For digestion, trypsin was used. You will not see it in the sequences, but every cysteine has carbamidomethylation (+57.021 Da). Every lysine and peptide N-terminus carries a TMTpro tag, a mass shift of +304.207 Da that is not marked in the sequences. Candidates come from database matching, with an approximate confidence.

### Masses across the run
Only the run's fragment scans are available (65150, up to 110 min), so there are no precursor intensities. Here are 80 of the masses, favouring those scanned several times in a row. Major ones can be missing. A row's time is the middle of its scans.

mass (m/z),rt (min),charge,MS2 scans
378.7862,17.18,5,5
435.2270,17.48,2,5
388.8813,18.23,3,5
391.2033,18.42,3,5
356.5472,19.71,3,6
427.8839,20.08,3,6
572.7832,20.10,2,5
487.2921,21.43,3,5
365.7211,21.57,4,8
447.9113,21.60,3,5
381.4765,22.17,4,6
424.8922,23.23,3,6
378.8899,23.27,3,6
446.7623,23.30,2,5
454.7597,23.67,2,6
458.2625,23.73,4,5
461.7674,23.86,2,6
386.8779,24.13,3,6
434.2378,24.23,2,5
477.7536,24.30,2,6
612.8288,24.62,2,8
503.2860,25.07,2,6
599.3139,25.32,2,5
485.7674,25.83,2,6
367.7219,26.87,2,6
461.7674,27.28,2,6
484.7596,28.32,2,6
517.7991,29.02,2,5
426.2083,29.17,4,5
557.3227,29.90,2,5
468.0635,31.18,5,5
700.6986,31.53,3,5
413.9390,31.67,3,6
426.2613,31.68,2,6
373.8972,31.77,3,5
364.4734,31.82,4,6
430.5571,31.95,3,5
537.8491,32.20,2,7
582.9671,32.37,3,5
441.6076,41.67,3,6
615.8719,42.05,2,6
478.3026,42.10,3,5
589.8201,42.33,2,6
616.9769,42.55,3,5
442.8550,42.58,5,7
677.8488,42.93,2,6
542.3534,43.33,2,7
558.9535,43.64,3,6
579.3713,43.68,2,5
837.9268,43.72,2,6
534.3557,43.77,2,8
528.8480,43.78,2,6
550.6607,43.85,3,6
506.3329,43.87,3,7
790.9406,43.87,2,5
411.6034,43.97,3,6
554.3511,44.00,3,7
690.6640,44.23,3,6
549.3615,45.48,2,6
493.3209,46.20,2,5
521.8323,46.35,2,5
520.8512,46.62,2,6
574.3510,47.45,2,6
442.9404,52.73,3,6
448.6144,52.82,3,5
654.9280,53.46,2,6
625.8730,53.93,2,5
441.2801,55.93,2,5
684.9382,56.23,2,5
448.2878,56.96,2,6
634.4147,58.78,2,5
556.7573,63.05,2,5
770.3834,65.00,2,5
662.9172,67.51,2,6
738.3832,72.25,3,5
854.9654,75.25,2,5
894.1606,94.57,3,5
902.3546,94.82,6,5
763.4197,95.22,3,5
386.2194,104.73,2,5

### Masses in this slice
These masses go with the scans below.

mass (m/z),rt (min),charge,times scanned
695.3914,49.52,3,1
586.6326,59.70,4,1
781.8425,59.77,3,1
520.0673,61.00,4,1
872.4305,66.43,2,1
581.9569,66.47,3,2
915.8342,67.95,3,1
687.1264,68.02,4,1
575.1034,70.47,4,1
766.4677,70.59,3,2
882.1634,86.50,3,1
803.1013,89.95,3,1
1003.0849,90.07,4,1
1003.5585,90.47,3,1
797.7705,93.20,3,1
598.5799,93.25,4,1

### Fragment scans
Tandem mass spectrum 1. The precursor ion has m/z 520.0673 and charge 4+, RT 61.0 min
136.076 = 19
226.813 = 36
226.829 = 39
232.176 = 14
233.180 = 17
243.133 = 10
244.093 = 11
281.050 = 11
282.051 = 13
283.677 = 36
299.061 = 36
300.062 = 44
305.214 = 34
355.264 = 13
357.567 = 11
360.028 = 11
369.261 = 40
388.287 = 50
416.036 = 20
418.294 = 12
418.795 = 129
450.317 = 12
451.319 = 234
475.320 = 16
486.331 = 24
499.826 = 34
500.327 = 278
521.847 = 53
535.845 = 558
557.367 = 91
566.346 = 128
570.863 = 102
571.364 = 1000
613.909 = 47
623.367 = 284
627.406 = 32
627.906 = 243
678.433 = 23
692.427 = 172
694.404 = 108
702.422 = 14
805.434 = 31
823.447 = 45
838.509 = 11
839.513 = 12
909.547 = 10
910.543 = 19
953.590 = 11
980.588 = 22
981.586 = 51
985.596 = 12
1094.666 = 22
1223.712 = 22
Peptide candidates:
1. KVYAAIEAGDK, 0.99
Fragment annotation:
y1	451.319
y2	566.346
y2 2+	283.677
y3	623.367
y4	694.404
y5	823.447
b1 2+	369.261
b2 2+	418.795
b3 2+	500.327
b4 2+	535.845
b5 2+	571.364
b6 2+	627.906
b7 2+	692.427
y5-H2O	805.434
internal IE	243.133
internal AGD	244.093
imm. Y	136.076
cleaved tag	305.214

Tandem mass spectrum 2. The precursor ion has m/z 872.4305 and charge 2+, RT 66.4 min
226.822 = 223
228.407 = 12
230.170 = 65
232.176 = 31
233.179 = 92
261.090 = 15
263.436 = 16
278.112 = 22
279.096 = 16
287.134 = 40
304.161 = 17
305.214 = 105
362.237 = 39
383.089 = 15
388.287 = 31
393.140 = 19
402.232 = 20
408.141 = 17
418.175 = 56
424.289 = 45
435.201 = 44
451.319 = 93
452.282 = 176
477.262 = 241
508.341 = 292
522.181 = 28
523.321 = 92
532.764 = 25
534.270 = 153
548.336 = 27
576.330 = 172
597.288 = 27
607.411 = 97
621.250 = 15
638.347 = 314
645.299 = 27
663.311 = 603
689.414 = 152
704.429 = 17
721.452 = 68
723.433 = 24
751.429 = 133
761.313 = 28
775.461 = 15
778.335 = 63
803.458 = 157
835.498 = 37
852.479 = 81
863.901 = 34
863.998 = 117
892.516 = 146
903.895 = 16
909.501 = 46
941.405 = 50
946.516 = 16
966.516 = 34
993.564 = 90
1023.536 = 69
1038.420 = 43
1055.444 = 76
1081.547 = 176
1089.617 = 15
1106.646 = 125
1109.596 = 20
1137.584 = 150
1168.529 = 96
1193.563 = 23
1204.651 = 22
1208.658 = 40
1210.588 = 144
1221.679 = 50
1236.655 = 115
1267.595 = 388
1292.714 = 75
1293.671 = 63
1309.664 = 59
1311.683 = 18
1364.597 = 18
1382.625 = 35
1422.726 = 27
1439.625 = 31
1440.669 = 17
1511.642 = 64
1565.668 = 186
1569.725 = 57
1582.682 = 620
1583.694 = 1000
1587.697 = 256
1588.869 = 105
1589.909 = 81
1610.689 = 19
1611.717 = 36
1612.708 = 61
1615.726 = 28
Peptide candidates:
1. GDVLNYDEVMER, 0.99
Fragment annotation:
y2	304.161
y3	435.201
y4	534.270
y5	663.311
y6	778.335
y7	941.405
y8	1055.444
y9	1168.529
y10	1267.595
y11	1382.625
b1	362.237
b2	477.262
b3	576.330
b4	689.414
b5	803.458
b6	966.516
b7	1081.547
b8	1210.588
b9	1309.664
y2-NH3	287.134
y3-NH3	418.175
y5-H2O	645.299
y6-NH3	761.313
y8-NH3	1038.420
b8-NH3	1193.563
a3	548.336
a5	775.461
internal NYD	393.140
internal YDE	408.141
internal NYDE	522.181
cleaved tag	305.214

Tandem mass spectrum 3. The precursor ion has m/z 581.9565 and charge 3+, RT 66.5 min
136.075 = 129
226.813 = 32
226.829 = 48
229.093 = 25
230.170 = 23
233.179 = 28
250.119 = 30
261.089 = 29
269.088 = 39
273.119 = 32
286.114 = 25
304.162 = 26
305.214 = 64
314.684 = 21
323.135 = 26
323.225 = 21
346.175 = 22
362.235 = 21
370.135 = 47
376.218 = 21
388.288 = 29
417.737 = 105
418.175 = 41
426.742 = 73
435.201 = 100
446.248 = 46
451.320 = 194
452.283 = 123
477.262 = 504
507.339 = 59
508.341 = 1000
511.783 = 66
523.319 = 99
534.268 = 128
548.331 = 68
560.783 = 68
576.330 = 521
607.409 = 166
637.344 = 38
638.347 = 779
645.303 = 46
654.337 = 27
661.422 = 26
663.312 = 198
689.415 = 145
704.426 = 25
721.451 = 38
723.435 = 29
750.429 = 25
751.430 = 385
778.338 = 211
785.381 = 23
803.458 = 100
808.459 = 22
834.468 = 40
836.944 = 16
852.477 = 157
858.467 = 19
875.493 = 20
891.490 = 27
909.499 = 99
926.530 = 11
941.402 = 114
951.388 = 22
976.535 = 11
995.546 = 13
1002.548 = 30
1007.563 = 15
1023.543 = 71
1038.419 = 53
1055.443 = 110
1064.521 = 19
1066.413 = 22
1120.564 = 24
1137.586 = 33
The same neutral mass as scan 2, in a different charge state and at about the same time. Recurring here: that scan's b5, y2, y3, y4, y5, y6, y7 and y8.
Peptide candidates:
1. GDVLNYDEVMER, 0.99
Fragment annotation:
y2	304.162
y3	435.201
y4	534.268
y5	663.312
y6	778.338
y7	941.402
y8	1055.443
b1	362.235
b2	477.262
b3	576.330
b4	689.415
b5	803.458
y3-NH3	418.175
y5-H2O	645.303
y8-NH3	1038.419
b7-NH3	1064.521
a3	548.331
a4	661.422
imm. Y	136.075
cleaved tag	305.214
Another precursor seems to contribute: FADLTGNNVGK (3+), giving y1 451.320, y2 508.341, b2 523.319, y3 607.409, b3 638.347, y4 721.451, b4 751.430, b5 852.477, b6 909.499, b7 1023.543, b8 1137.586

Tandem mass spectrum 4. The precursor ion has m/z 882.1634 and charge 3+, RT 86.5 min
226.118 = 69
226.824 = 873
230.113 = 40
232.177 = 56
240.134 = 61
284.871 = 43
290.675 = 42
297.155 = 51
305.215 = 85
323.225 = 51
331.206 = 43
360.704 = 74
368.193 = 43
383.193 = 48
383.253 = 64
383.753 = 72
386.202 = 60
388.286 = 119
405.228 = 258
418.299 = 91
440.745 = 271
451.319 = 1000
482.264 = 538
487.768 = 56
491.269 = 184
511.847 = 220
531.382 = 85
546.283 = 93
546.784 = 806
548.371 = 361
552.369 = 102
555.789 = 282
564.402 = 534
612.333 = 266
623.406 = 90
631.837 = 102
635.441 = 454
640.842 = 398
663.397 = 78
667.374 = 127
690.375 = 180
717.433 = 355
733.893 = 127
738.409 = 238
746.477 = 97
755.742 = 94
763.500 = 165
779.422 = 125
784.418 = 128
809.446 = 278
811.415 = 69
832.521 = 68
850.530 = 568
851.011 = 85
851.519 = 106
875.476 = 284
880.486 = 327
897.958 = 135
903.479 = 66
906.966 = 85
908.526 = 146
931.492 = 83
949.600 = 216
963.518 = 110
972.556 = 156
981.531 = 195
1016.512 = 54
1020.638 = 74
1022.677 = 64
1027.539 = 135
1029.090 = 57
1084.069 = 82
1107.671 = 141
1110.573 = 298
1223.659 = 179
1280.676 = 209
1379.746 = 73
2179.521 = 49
Peptide candidates:
1. NFTAAATELGVSASAVSQAIK, 0.99
Fragment annotation:
y1	451.319
y2	564.402
y3	635.441
y4	763.500
y5	850.530
y6	949.600
y7	1020.638
y8	1107.671
b3	667.374
b4	738.409
b5	809.446
b6	880.486
b7	981.531
b8	1110.573
b9	1223.659
b10	1280.676
b11	1379.746
y4-NH3	746.477
y5-H2O	832.521
b7-H2O	963.518
internal ASA	230.113
internal AVSQ	386.202
cleaved tag	305.215

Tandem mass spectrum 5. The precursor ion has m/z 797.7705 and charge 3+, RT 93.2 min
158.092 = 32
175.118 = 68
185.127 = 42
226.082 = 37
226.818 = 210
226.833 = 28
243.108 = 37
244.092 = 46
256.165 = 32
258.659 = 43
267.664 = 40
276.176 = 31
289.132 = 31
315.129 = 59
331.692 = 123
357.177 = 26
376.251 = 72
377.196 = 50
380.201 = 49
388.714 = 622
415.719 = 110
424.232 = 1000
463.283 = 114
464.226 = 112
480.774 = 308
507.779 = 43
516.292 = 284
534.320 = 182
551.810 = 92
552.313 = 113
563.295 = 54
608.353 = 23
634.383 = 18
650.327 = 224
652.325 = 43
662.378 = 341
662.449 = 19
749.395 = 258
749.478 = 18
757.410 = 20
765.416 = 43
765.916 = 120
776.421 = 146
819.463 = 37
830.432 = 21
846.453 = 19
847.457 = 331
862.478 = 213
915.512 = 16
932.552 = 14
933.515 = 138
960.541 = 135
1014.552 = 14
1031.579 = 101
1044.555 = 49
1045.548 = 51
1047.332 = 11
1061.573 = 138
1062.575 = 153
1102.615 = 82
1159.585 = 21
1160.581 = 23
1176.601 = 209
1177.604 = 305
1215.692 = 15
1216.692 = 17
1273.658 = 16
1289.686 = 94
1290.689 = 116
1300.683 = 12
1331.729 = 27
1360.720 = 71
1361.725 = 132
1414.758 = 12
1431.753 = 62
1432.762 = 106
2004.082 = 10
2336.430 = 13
Peptide candidates:
1. ASAQNALAAIDQAIVSVSAMR, 0.99
Fragment annotation:
y1	175.118
y3	377.196
y4	464.226
y5	563.295
y6	650.327
y7	749.395
y8	862.478
y9	933.515
y10	1061.573
y11	1176.601
y12	1289.686
y13	1360.720
y14	1431.753
b1	376.251
b2	463.283
b3	534.320
b4	662.378
b5	776.421
b6	847.457
b7	960.541
b8	1031.579
b9	1102.615
b10	1215.692
y1-NH3	158.092
y2-NH3	289.132
y9-H2O	915.512
y10-NH3	1044.555
y11-NH3	1159.585
b6-NH3	830.432
b8-NH3	1014.552
a4	634.383
a6	819.463
a7	932.552
internal AL	185.127
internal QN	243.108
internal DQ	244.092
internal ALA	256.165
internal DQA	315.129
internal IDQ	357.177
y10 M+1	1062.575
y11-NH3 M+1	1160.581
b10 M+1	1216.692
y12 M+1	1290.689
y14 M+1	1432.762

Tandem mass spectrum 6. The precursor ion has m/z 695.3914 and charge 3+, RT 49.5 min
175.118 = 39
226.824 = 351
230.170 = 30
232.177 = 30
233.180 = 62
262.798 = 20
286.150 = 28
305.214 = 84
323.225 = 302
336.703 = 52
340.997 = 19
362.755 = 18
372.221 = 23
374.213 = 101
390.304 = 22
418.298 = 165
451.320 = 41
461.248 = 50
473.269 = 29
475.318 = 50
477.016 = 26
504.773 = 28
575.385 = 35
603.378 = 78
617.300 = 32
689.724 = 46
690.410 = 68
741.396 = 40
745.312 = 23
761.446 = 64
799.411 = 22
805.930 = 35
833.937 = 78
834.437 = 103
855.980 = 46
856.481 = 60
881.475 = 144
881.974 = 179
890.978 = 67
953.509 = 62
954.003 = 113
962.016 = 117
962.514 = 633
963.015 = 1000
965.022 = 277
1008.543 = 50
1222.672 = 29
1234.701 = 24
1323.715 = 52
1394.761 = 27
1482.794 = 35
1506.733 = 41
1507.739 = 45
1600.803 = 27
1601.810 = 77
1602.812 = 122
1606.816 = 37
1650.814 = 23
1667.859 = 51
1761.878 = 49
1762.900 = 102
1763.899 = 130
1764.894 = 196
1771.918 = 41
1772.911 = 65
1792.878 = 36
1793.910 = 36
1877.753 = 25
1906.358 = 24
Peptide candidates: unidentified

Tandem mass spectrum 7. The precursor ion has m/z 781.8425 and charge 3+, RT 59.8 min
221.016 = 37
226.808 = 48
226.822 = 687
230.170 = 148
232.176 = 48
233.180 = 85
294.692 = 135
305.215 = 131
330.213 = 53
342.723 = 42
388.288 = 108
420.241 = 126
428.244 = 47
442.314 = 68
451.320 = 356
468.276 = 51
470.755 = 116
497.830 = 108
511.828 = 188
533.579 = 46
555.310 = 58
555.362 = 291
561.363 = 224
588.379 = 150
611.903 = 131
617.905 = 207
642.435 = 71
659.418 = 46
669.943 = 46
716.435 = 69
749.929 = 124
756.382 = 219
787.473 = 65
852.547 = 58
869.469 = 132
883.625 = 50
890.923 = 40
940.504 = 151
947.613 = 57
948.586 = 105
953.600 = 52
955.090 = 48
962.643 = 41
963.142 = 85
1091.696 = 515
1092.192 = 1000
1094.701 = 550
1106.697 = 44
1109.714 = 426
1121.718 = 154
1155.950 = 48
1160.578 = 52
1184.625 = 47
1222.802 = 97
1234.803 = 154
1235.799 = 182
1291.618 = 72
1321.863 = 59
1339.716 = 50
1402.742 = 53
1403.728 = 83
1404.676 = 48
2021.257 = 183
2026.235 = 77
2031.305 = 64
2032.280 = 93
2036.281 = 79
Peptide candidates:
1. DKGIVLPEKK, 0.99
Fragment annotation:
y1	451.320
y2	883.625
y2 2+	442.314
y4	1109.714
y4 2+	555.362
y5	1222.802
y5 2+	611.903
y6	1321.863
y9 2+	962.643
b1	420.241
b2	852.547
b4 2+	511.828
b5	1121.718
b5 2+	561.363
b6	1234.803
b6 2+	617.905
y3-H2O 2+	497.830
cleaved tag	305.215
y9 2+ M+1	963.142
b6 M+1	1235.799

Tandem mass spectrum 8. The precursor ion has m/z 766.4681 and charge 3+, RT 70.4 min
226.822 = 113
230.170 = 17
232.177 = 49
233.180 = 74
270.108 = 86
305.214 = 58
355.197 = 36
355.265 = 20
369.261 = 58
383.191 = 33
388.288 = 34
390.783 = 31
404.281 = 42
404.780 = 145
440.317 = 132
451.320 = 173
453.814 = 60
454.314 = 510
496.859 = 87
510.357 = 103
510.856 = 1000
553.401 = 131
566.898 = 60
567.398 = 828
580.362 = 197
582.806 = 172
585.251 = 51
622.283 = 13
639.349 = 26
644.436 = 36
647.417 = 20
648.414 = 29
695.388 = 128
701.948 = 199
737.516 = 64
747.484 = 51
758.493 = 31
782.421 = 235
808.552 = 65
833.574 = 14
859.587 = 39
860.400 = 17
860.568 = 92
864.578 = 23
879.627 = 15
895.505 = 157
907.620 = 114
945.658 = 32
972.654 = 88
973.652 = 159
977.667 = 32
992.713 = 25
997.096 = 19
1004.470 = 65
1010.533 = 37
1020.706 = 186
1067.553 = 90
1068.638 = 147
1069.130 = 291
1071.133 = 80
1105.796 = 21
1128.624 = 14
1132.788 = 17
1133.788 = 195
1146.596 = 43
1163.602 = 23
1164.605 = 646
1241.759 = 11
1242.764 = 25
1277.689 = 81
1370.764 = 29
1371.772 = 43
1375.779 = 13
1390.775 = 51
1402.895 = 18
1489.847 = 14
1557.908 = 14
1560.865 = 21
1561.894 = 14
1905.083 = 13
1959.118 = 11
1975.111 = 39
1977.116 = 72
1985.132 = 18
Peptide candidates:
1. KAVLLPGDLSDEK, 0.99
Fragment annotation:
y1	451.320
y2	580.362
y3	695.388
y4	782.421
y5	895.505
y6	1010.533
y7	1067.553
y8	1164.605
y8 2+	582.806
y9	1277.689
y9 2+	639.349
y10	1390.775
y11	1489.847
y12	1560.865
b1	737.516
b1 2+	369.261
b2	808.552
b2 2+	404.780
b3	907.620
b3 2+	454.314
b4	1020.706
b4 2+	510.856
b5	1133.788
b5 2+	567.398
b7 2+	644.436
b8	1402.895
b8 2+	701.948
b9 2+	758.493
y8-H2O	1146.596
a3	879.627
a4	992.713
a5	1105.796
internal PGD	270.108
internal LPGD	383.191
internal PGDLSD	585.251
cleaved tag	305.214

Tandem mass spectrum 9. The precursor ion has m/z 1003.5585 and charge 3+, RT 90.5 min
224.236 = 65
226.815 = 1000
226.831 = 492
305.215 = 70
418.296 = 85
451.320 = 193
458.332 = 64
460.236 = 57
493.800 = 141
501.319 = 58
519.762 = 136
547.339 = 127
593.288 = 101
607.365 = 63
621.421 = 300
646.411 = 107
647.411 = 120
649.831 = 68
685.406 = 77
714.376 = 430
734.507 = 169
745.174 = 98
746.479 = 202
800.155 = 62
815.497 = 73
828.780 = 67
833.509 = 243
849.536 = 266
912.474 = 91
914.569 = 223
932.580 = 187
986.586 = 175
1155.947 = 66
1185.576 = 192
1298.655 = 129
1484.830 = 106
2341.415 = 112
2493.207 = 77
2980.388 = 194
Peptide candidates:
1. FFDPTSGEILIDGVNIHDIGLK, 0.99
Fragment annotation:
y1	451.320
y3	621.421
y4	734.507
y5	849.536
y6	986.586
y6 2+	493.800
y8 2+	607.365
y10 2+	685.406
y11	1484.830
b3	714.376
b5	912.474
b8	1185.576
b9	1298.655
cleaved tag	305.215

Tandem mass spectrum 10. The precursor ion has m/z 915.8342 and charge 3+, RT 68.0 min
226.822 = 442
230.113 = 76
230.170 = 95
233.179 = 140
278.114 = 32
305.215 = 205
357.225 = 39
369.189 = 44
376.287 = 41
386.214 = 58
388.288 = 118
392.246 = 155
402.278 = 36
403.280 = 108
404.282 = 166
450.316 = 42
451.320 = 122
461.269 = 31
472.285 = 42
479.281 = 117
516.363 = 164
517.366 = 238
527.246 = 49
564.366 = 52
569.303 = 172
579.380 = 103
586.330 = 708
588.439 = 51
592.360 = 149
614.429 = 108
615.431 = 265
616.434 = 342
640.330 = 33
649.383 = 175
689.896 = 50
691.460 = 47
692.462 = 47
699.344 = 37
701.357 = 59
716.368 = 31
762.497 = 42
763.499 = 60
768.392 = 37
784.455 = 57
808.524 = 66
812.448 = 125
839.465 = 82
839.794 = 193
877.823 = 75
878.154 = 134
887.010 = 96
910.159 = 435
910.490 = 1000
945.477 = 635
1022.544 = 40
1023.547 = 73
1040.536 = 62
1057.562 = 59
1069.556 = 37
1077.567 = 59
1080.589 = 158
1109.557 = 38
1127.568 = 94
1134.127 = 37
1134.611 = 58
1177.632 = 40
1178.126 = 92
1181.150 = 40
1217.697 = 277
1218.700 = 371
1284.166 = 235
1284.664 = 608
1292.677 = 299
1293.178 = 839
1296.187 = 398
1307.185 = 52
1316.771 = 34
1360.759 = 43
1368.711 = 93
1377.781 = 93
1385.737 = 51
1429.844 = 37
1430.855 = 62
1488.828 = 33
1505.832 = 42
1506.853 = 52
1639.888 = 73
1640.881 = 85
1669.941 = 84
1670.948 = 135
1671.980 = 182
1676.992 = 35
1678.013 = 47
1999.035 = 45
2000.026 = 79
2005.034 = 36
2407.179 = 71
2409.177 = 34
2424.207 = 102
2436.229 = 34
Peptide candidates:
1. SSLGYNGGSLQKPFDSIRPN, 0.99
Fragment annotation:
y2	230.113
y3	386.214
y5	586.330
y6	701.357
y8	945.477
y9	1377.781
y10	1505.832
y14 2+	910.490
y17 2+	1077.567
y19 2+	1177.632
b1	392.246
b2	479.281
b3	592.360
b4	649.383
b5	812.448
b8	1040.536
b9	1127.568
b11	1368.711
b15 2+	1080.589
y3-NH3	369.189
y5-NH3	569.303
y9-NH3	1360.759
y10-NH3	1488.828
b2-H2O	461.269
b9-H2O	1109.557
a3	564.366
a5	784.455
p-NH3 3+	910.159
internal SIR	357.225
internal PFDSIR	716.368
cleaved tag	305.215
y19 2+ M+1	1178.126

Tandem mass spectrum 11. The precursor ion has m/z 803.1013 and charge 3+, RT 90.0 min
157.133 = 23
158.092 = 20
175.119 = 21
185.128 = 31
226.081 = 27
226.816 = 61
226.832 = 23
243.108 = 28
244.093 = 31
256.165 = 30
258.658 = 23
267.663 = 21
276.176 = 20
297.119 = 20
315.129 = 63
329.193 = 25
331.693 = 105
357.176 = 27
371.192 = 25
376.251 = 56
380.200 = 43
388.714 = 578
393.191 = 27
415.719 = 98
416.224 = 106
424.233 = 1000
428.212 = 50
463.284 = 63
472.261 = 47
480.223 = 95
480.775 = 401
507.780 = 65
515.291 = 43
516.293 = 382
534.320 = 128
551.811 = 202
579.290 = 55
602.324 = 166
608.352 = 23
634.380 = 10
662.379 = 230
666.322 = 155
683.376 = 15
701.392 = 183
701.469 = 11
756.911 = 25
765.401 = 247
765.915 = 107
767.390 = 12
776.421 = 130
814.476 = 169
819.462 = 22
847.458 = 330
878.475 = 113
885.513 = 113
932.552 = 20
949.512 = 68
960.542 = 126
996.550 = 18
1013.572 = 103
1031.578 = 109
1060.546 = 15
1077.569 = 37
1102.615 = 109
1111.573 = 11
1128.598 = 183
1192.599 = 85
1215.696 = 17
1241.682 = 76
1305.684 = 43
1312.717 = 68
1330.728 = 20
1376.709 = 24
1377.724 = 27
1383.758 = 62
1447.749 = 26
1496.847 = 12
Against scan 5, the neutral mass is about 15.99 Da heavier. Recurring here: that scan's b4, b5, b6, b7, b8, b9, b10 and y1. Shifted by that mass: that scan's y3 to 393.191, y4 to 480.223, y5 to 579.290, y6 to 666.322, y8 to 878.475.
Peptide candidates:
1. ASAQNALAAIDQAIVSVSAM[+15.9949]R, 0.99
Fragment annotation:
y1	175.119
y3	393.191
y4	480.223
y5	579.290
y6	666.322
y8	878.475
y9	949.512
y10	1077.569
y11	1192.599
y12	1305.684
y13	1376.709
y14	1447.749
b1	376.251
b2	463.284
b3	534.320
b4	662.379
b5	776.421
b6	847.458
b7	960.542
b8	1031.578
b9	1102.615
b10	1215.696
b11	1330.728
y1-NH3	158.092
y3-CH4SO	329.193
y4-CH4SO	416.224
y5-CH4SO	515.291
y6-CH4SO	602.324
y7-CH4SO	701.392
y8-CH4SO	814.476
y9-CH4SO	885.513
y10-NH3	1060.546
y11-CH4SO	1128.598
y12-CH4SO	1241.682
y14-CH4SO	1383.758
y15-CH4SO	1496.847
b8-H2O	1013.572
b11-H2O	1312.717
a4	634.380
a6	819.462
a7	932.552
internal ALA	256.165
internal DQA	315.129
internal IDQ	357.176
internal AAID	371.192
internal AIDQ	428.212
y13 M+1	1377.724

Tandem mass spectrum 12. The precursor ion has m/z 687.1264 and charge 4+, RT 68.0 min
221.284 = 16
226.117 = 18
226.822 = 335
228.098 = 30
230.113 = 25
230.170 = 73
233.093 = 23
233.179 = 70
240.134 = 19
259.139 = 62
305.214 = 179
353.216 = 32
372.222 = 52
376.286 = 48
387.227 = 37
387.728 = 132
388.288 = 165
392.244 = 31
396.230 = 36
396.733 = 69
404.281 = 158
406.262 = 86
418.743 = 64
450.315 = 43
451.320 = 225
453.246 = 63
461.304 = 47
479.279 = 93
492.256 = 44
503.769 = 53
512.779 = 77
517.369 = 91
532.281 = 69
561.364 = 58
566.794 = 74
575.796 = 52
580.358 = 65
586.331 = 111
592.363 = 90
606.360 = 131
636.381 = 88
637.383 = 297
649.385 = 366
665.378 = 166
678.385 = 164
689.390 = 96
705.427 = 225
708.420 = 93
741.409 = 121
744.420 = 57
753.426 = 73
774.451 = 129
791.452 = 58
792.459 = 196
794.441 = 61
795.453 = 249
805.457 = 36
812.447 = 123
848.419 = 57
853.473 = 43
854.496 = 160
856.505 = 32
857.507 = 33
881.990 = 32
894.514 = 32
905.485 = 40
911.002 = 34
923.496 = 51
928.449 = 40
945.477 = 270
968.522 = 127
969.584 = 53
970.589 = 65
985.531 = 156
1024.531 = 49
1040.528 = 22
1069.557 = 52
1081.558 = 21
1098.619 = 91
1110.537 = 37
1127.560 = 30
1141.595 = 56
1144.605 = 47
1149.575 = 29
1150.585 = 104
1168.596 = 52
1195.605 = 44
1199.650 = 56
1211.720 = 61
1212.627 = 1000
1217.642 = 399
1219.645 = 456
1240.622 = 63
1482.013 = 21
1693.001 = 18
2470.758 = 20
The same neutral mass as scan 10, at another charge and at about the same time. Recurring here: that scan's b3, b4, b5, b8, b9, y2, y5 and y8.
Peptide candidates:
1. SSLGYNGGSLQKPFDSIRPN, 0.99
Fragment annotation:
y2	230.113
y5	586.331
y7	848.419
y8	945.477
y9 2+	689.390
y10 2+	753.426
y12 2+	853.473
y13 2+	881.990
b1	392.244
b2	479.279
b3	592.363
b4	649.385
b5	812.447
b8	1040.528
b9	1127.560
y8-NH3	928.449
y10-H2O 2+	744.420
b5-H2O	794.441
b9-NH3	1110.537
cleaved tag	305.214

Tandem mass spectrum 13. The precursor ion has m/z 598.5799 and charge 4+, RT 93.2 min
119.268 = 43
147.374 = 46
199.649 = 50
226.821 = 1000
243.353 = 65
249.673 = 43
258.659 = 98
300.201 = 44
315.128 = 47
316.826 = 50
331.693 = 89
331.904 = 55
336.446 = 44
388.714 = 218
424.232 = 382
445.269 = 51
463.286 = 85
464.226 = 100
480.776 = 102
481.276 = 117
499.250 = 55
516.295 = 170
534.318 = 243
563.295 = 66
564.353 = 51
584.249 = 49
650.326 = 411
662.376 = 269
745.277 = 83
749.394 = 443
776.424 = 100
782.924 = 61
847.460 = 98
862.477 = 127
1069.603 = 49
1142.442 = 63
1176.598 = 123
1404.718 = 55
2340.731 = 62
The same neutral mass as scan 5, in a different charge state and at about the same time. The peaks in common include that scan's b5, b6, y4, y5, y6, y7, y8 and y11.
Peptide candidates:
1. ASAQNALAAIDQAIVSVSAMR, 0.99
Fragment annotation:
y4	464.226
y5	563.295
y6	650.326
y7	749.394
y8	862.477
y11	1176.598
b2	463.286
b3	534.318
b4	662.376
b5	776.424
b6	847.460
b2-H2O	445.269
internal DQA	315.128

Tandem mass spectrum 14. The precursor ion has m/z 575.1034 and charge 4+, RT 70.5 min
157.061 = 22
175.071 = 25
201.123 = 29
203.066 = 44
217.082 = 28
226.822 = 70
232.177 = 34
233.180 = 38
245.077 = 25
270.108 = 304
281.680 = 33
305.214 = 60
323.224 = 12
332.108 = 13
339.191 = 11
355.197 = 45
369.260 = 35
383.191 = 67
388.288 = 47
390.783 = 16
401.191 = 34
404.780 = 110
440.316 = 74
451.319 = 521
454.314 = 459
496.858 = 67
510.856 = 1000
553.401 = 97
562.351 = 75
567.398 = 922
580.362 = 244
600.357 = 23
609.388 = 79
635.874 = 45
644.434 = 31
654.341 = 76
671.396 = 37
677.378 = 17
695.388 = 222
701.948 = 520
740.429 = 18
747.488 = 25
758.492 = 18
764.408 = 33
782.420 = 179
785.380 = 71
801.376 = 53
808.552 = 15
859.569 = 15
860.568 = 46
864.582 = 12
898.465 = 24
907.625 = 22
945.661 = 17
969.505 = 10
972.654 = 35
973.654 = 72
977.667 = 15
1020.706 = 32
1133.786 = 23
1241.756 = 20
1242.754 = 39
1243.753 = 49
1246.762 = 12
Same neutral mass as scan 8, in a different charge state and at about the same time. Shared peaks include scan 8's b5 2+, b7 2+, b8 2+, b9 2+, y1, y2, y3 and y4.
Peptide candidates:
1. KAVLLPGDLSDEK, 0.99
Fragment annotation:
y1	451.319
y2	580.362
y3	695.388
y4	782.420
b1 2+	369.260
b2	808.552
b2 2+	404.780
b3	907.625
b3 2+	454.314
b4	1020.706
b4 2+	510.856
b5	1133.786
b5 2+	567.398
b7 2+	644.434
b8 2+	701.948
b9 2+	758.492
y2-H2O	562.351
y2-H2O 2+	281.680
y3-H2O	677.378
y3-H2O 2+	339.191
y4-H2O	764.408
internal SD-CO	175.071
internal LS	201.123
internal SD	203.066
internal DE-CO	217.082
internal DE	245.077
internal PGD	270.108
internal SDE	332.108
internal LPGD	383.191
cleaved tag	305.214
Another precursor seems to contribute: YADMLAM[+15.9949]SAK (3+), giving y3 609.388, b3 654.341, b4 785.380, b5 898.465, b6 969.505

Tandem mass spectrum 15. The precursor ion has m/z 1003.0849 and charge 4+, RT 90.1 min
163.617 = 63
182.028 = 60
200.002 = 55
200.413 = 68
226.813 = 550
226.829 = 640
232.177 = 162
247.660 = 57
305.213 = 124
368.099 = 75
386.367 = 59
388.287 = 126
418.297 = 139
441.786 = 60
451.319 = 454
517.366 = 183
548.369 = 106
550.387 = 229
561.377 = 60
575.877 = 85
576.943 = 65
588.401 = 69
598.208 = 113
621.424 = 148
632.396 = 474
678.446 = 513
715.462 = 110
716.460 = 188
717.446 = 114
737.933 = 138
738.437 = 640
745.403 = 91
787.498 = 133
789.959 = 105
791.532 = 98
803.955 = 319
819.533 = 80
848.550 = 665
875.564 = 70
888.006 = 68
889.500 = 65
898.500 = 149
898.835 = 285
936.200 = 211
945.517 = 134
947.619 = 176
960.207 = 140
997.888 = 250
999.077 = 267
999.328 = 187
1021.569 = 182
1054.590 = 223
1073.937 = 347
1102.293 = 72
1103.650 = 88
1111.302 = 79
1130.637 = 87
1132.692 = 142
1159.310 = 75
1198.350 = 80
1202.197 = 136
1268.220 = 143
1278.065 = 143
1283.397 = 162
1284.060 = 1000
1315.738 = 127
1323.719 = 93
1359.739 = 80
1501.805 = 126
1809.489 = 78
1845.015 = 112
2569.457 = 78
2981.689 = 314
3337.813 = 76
Peptide candidates:
1. LVAEKNPDMPADELEKLANAVGIGAVK, 0.99
Fragment annotation:
y1	451.319
y2	550.387
y3	621.424
y4	678.446
y5	791.532
y6	848.550
y7	947.619
y9	1132.692
y18 2+	1202.197
b1	418.297
b2	517.366
b3	588.401
b4	717.446
b6 2+	632.396
b8 2+	738.437
b9 2+	803.955
b11 2+	888.006
b12 2+	945.517
b16 3+	898.500
b17 3+	936.200
b19 3+	997.888
b20 3+	1021.569
b21 3+	1054.590
b23 3+	1111.302
cleaved tag	305.213
b16 3+ M+1	898.835

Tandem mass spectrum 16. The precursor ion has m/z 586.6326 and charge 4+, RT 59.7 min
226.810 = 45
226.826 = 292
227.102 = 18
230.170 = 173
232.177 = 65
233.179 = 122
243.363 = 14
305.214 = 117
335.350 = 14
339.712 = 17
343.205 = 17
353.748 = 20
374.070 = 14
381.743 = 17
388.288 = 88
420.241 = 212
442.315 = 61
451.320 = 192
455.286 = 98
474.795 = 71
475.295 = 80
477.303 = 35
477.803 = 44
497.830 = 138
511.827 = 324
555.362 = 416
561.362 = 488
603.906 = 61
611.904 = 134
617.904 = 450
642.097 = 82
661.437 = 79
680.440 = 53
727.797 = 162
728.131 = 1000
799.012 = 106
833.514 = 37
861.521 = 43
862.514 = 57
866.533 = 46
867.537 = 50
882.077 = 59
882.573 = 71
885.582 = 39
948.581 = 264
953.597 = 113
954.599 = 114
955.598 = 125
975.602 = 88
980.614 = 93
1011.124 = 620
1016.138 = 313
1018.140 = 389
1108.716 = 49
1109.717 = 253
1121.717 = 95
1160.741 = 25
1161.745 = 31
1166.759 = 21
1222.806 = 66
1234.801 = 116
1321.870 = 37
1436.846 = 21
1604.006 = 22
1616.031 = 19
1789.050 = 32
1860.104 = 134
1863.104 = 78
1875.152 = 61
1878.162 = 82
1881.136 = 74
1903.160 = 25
The same neutral mass as scan 7, at another charge and at about the same time. Recurring here: scan 7's b6 2+, y1, y2 2+, y4, y4 2+, y5, y5 2+ and y6.
Peptide candidates:
1. DKGIVLPEKK, 0.99
Fragment annotation:
y1	451.320
y2 2+	442.315
y4	1109.717
y4 2+	555.362
y5	1222.806
y5 2+	611.904
y6	1321.870
y6 2+	661.437
y9 3+	642.097
b1	420.241
b3 2+	455.286
b4 2+	511.827
b5	1121.717
b5 2+	561.362
b6	1234.801
b6 2+	617.904
y3-H2O 2+	497.830
cleaved tag	305.214

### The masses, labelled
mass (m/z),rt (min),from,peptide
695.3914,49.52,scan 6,unassigned
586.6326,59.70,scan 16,DKGIVLPEKK
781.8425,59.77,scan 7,DKGIVLPEKK
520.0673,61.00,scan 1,KVYAAIEAGDK
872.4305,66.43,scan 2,GDVLNYDEVMER
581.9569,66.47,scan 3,GDVLNYDEVMER
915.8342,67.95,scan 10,SSLGYNGGSLQKPFDSIRPN
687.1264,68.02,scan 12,SSLGYNGGSLQKPFDSIRPN
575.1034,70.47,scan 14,KAVLLPGDLSDEK
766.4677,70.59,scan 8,KAVLLPGDLSDEK
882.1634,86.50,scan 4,NFTAAATELGVSASAVSQAIK
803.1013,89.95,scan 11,ASAQNALAAIDQAIVSVSAM[+15.9949]R
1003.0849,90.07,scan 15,LVAEKNPDMPADELEKLANAVGIGAVK
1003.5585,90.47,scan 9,FFDPTSGEILIDGVNIHDIGLK
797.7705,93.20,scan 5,ASAQNALAAIDQAIVSVSAMR
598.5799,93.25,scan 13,ASAQNALAAIDQAIVSVSAMR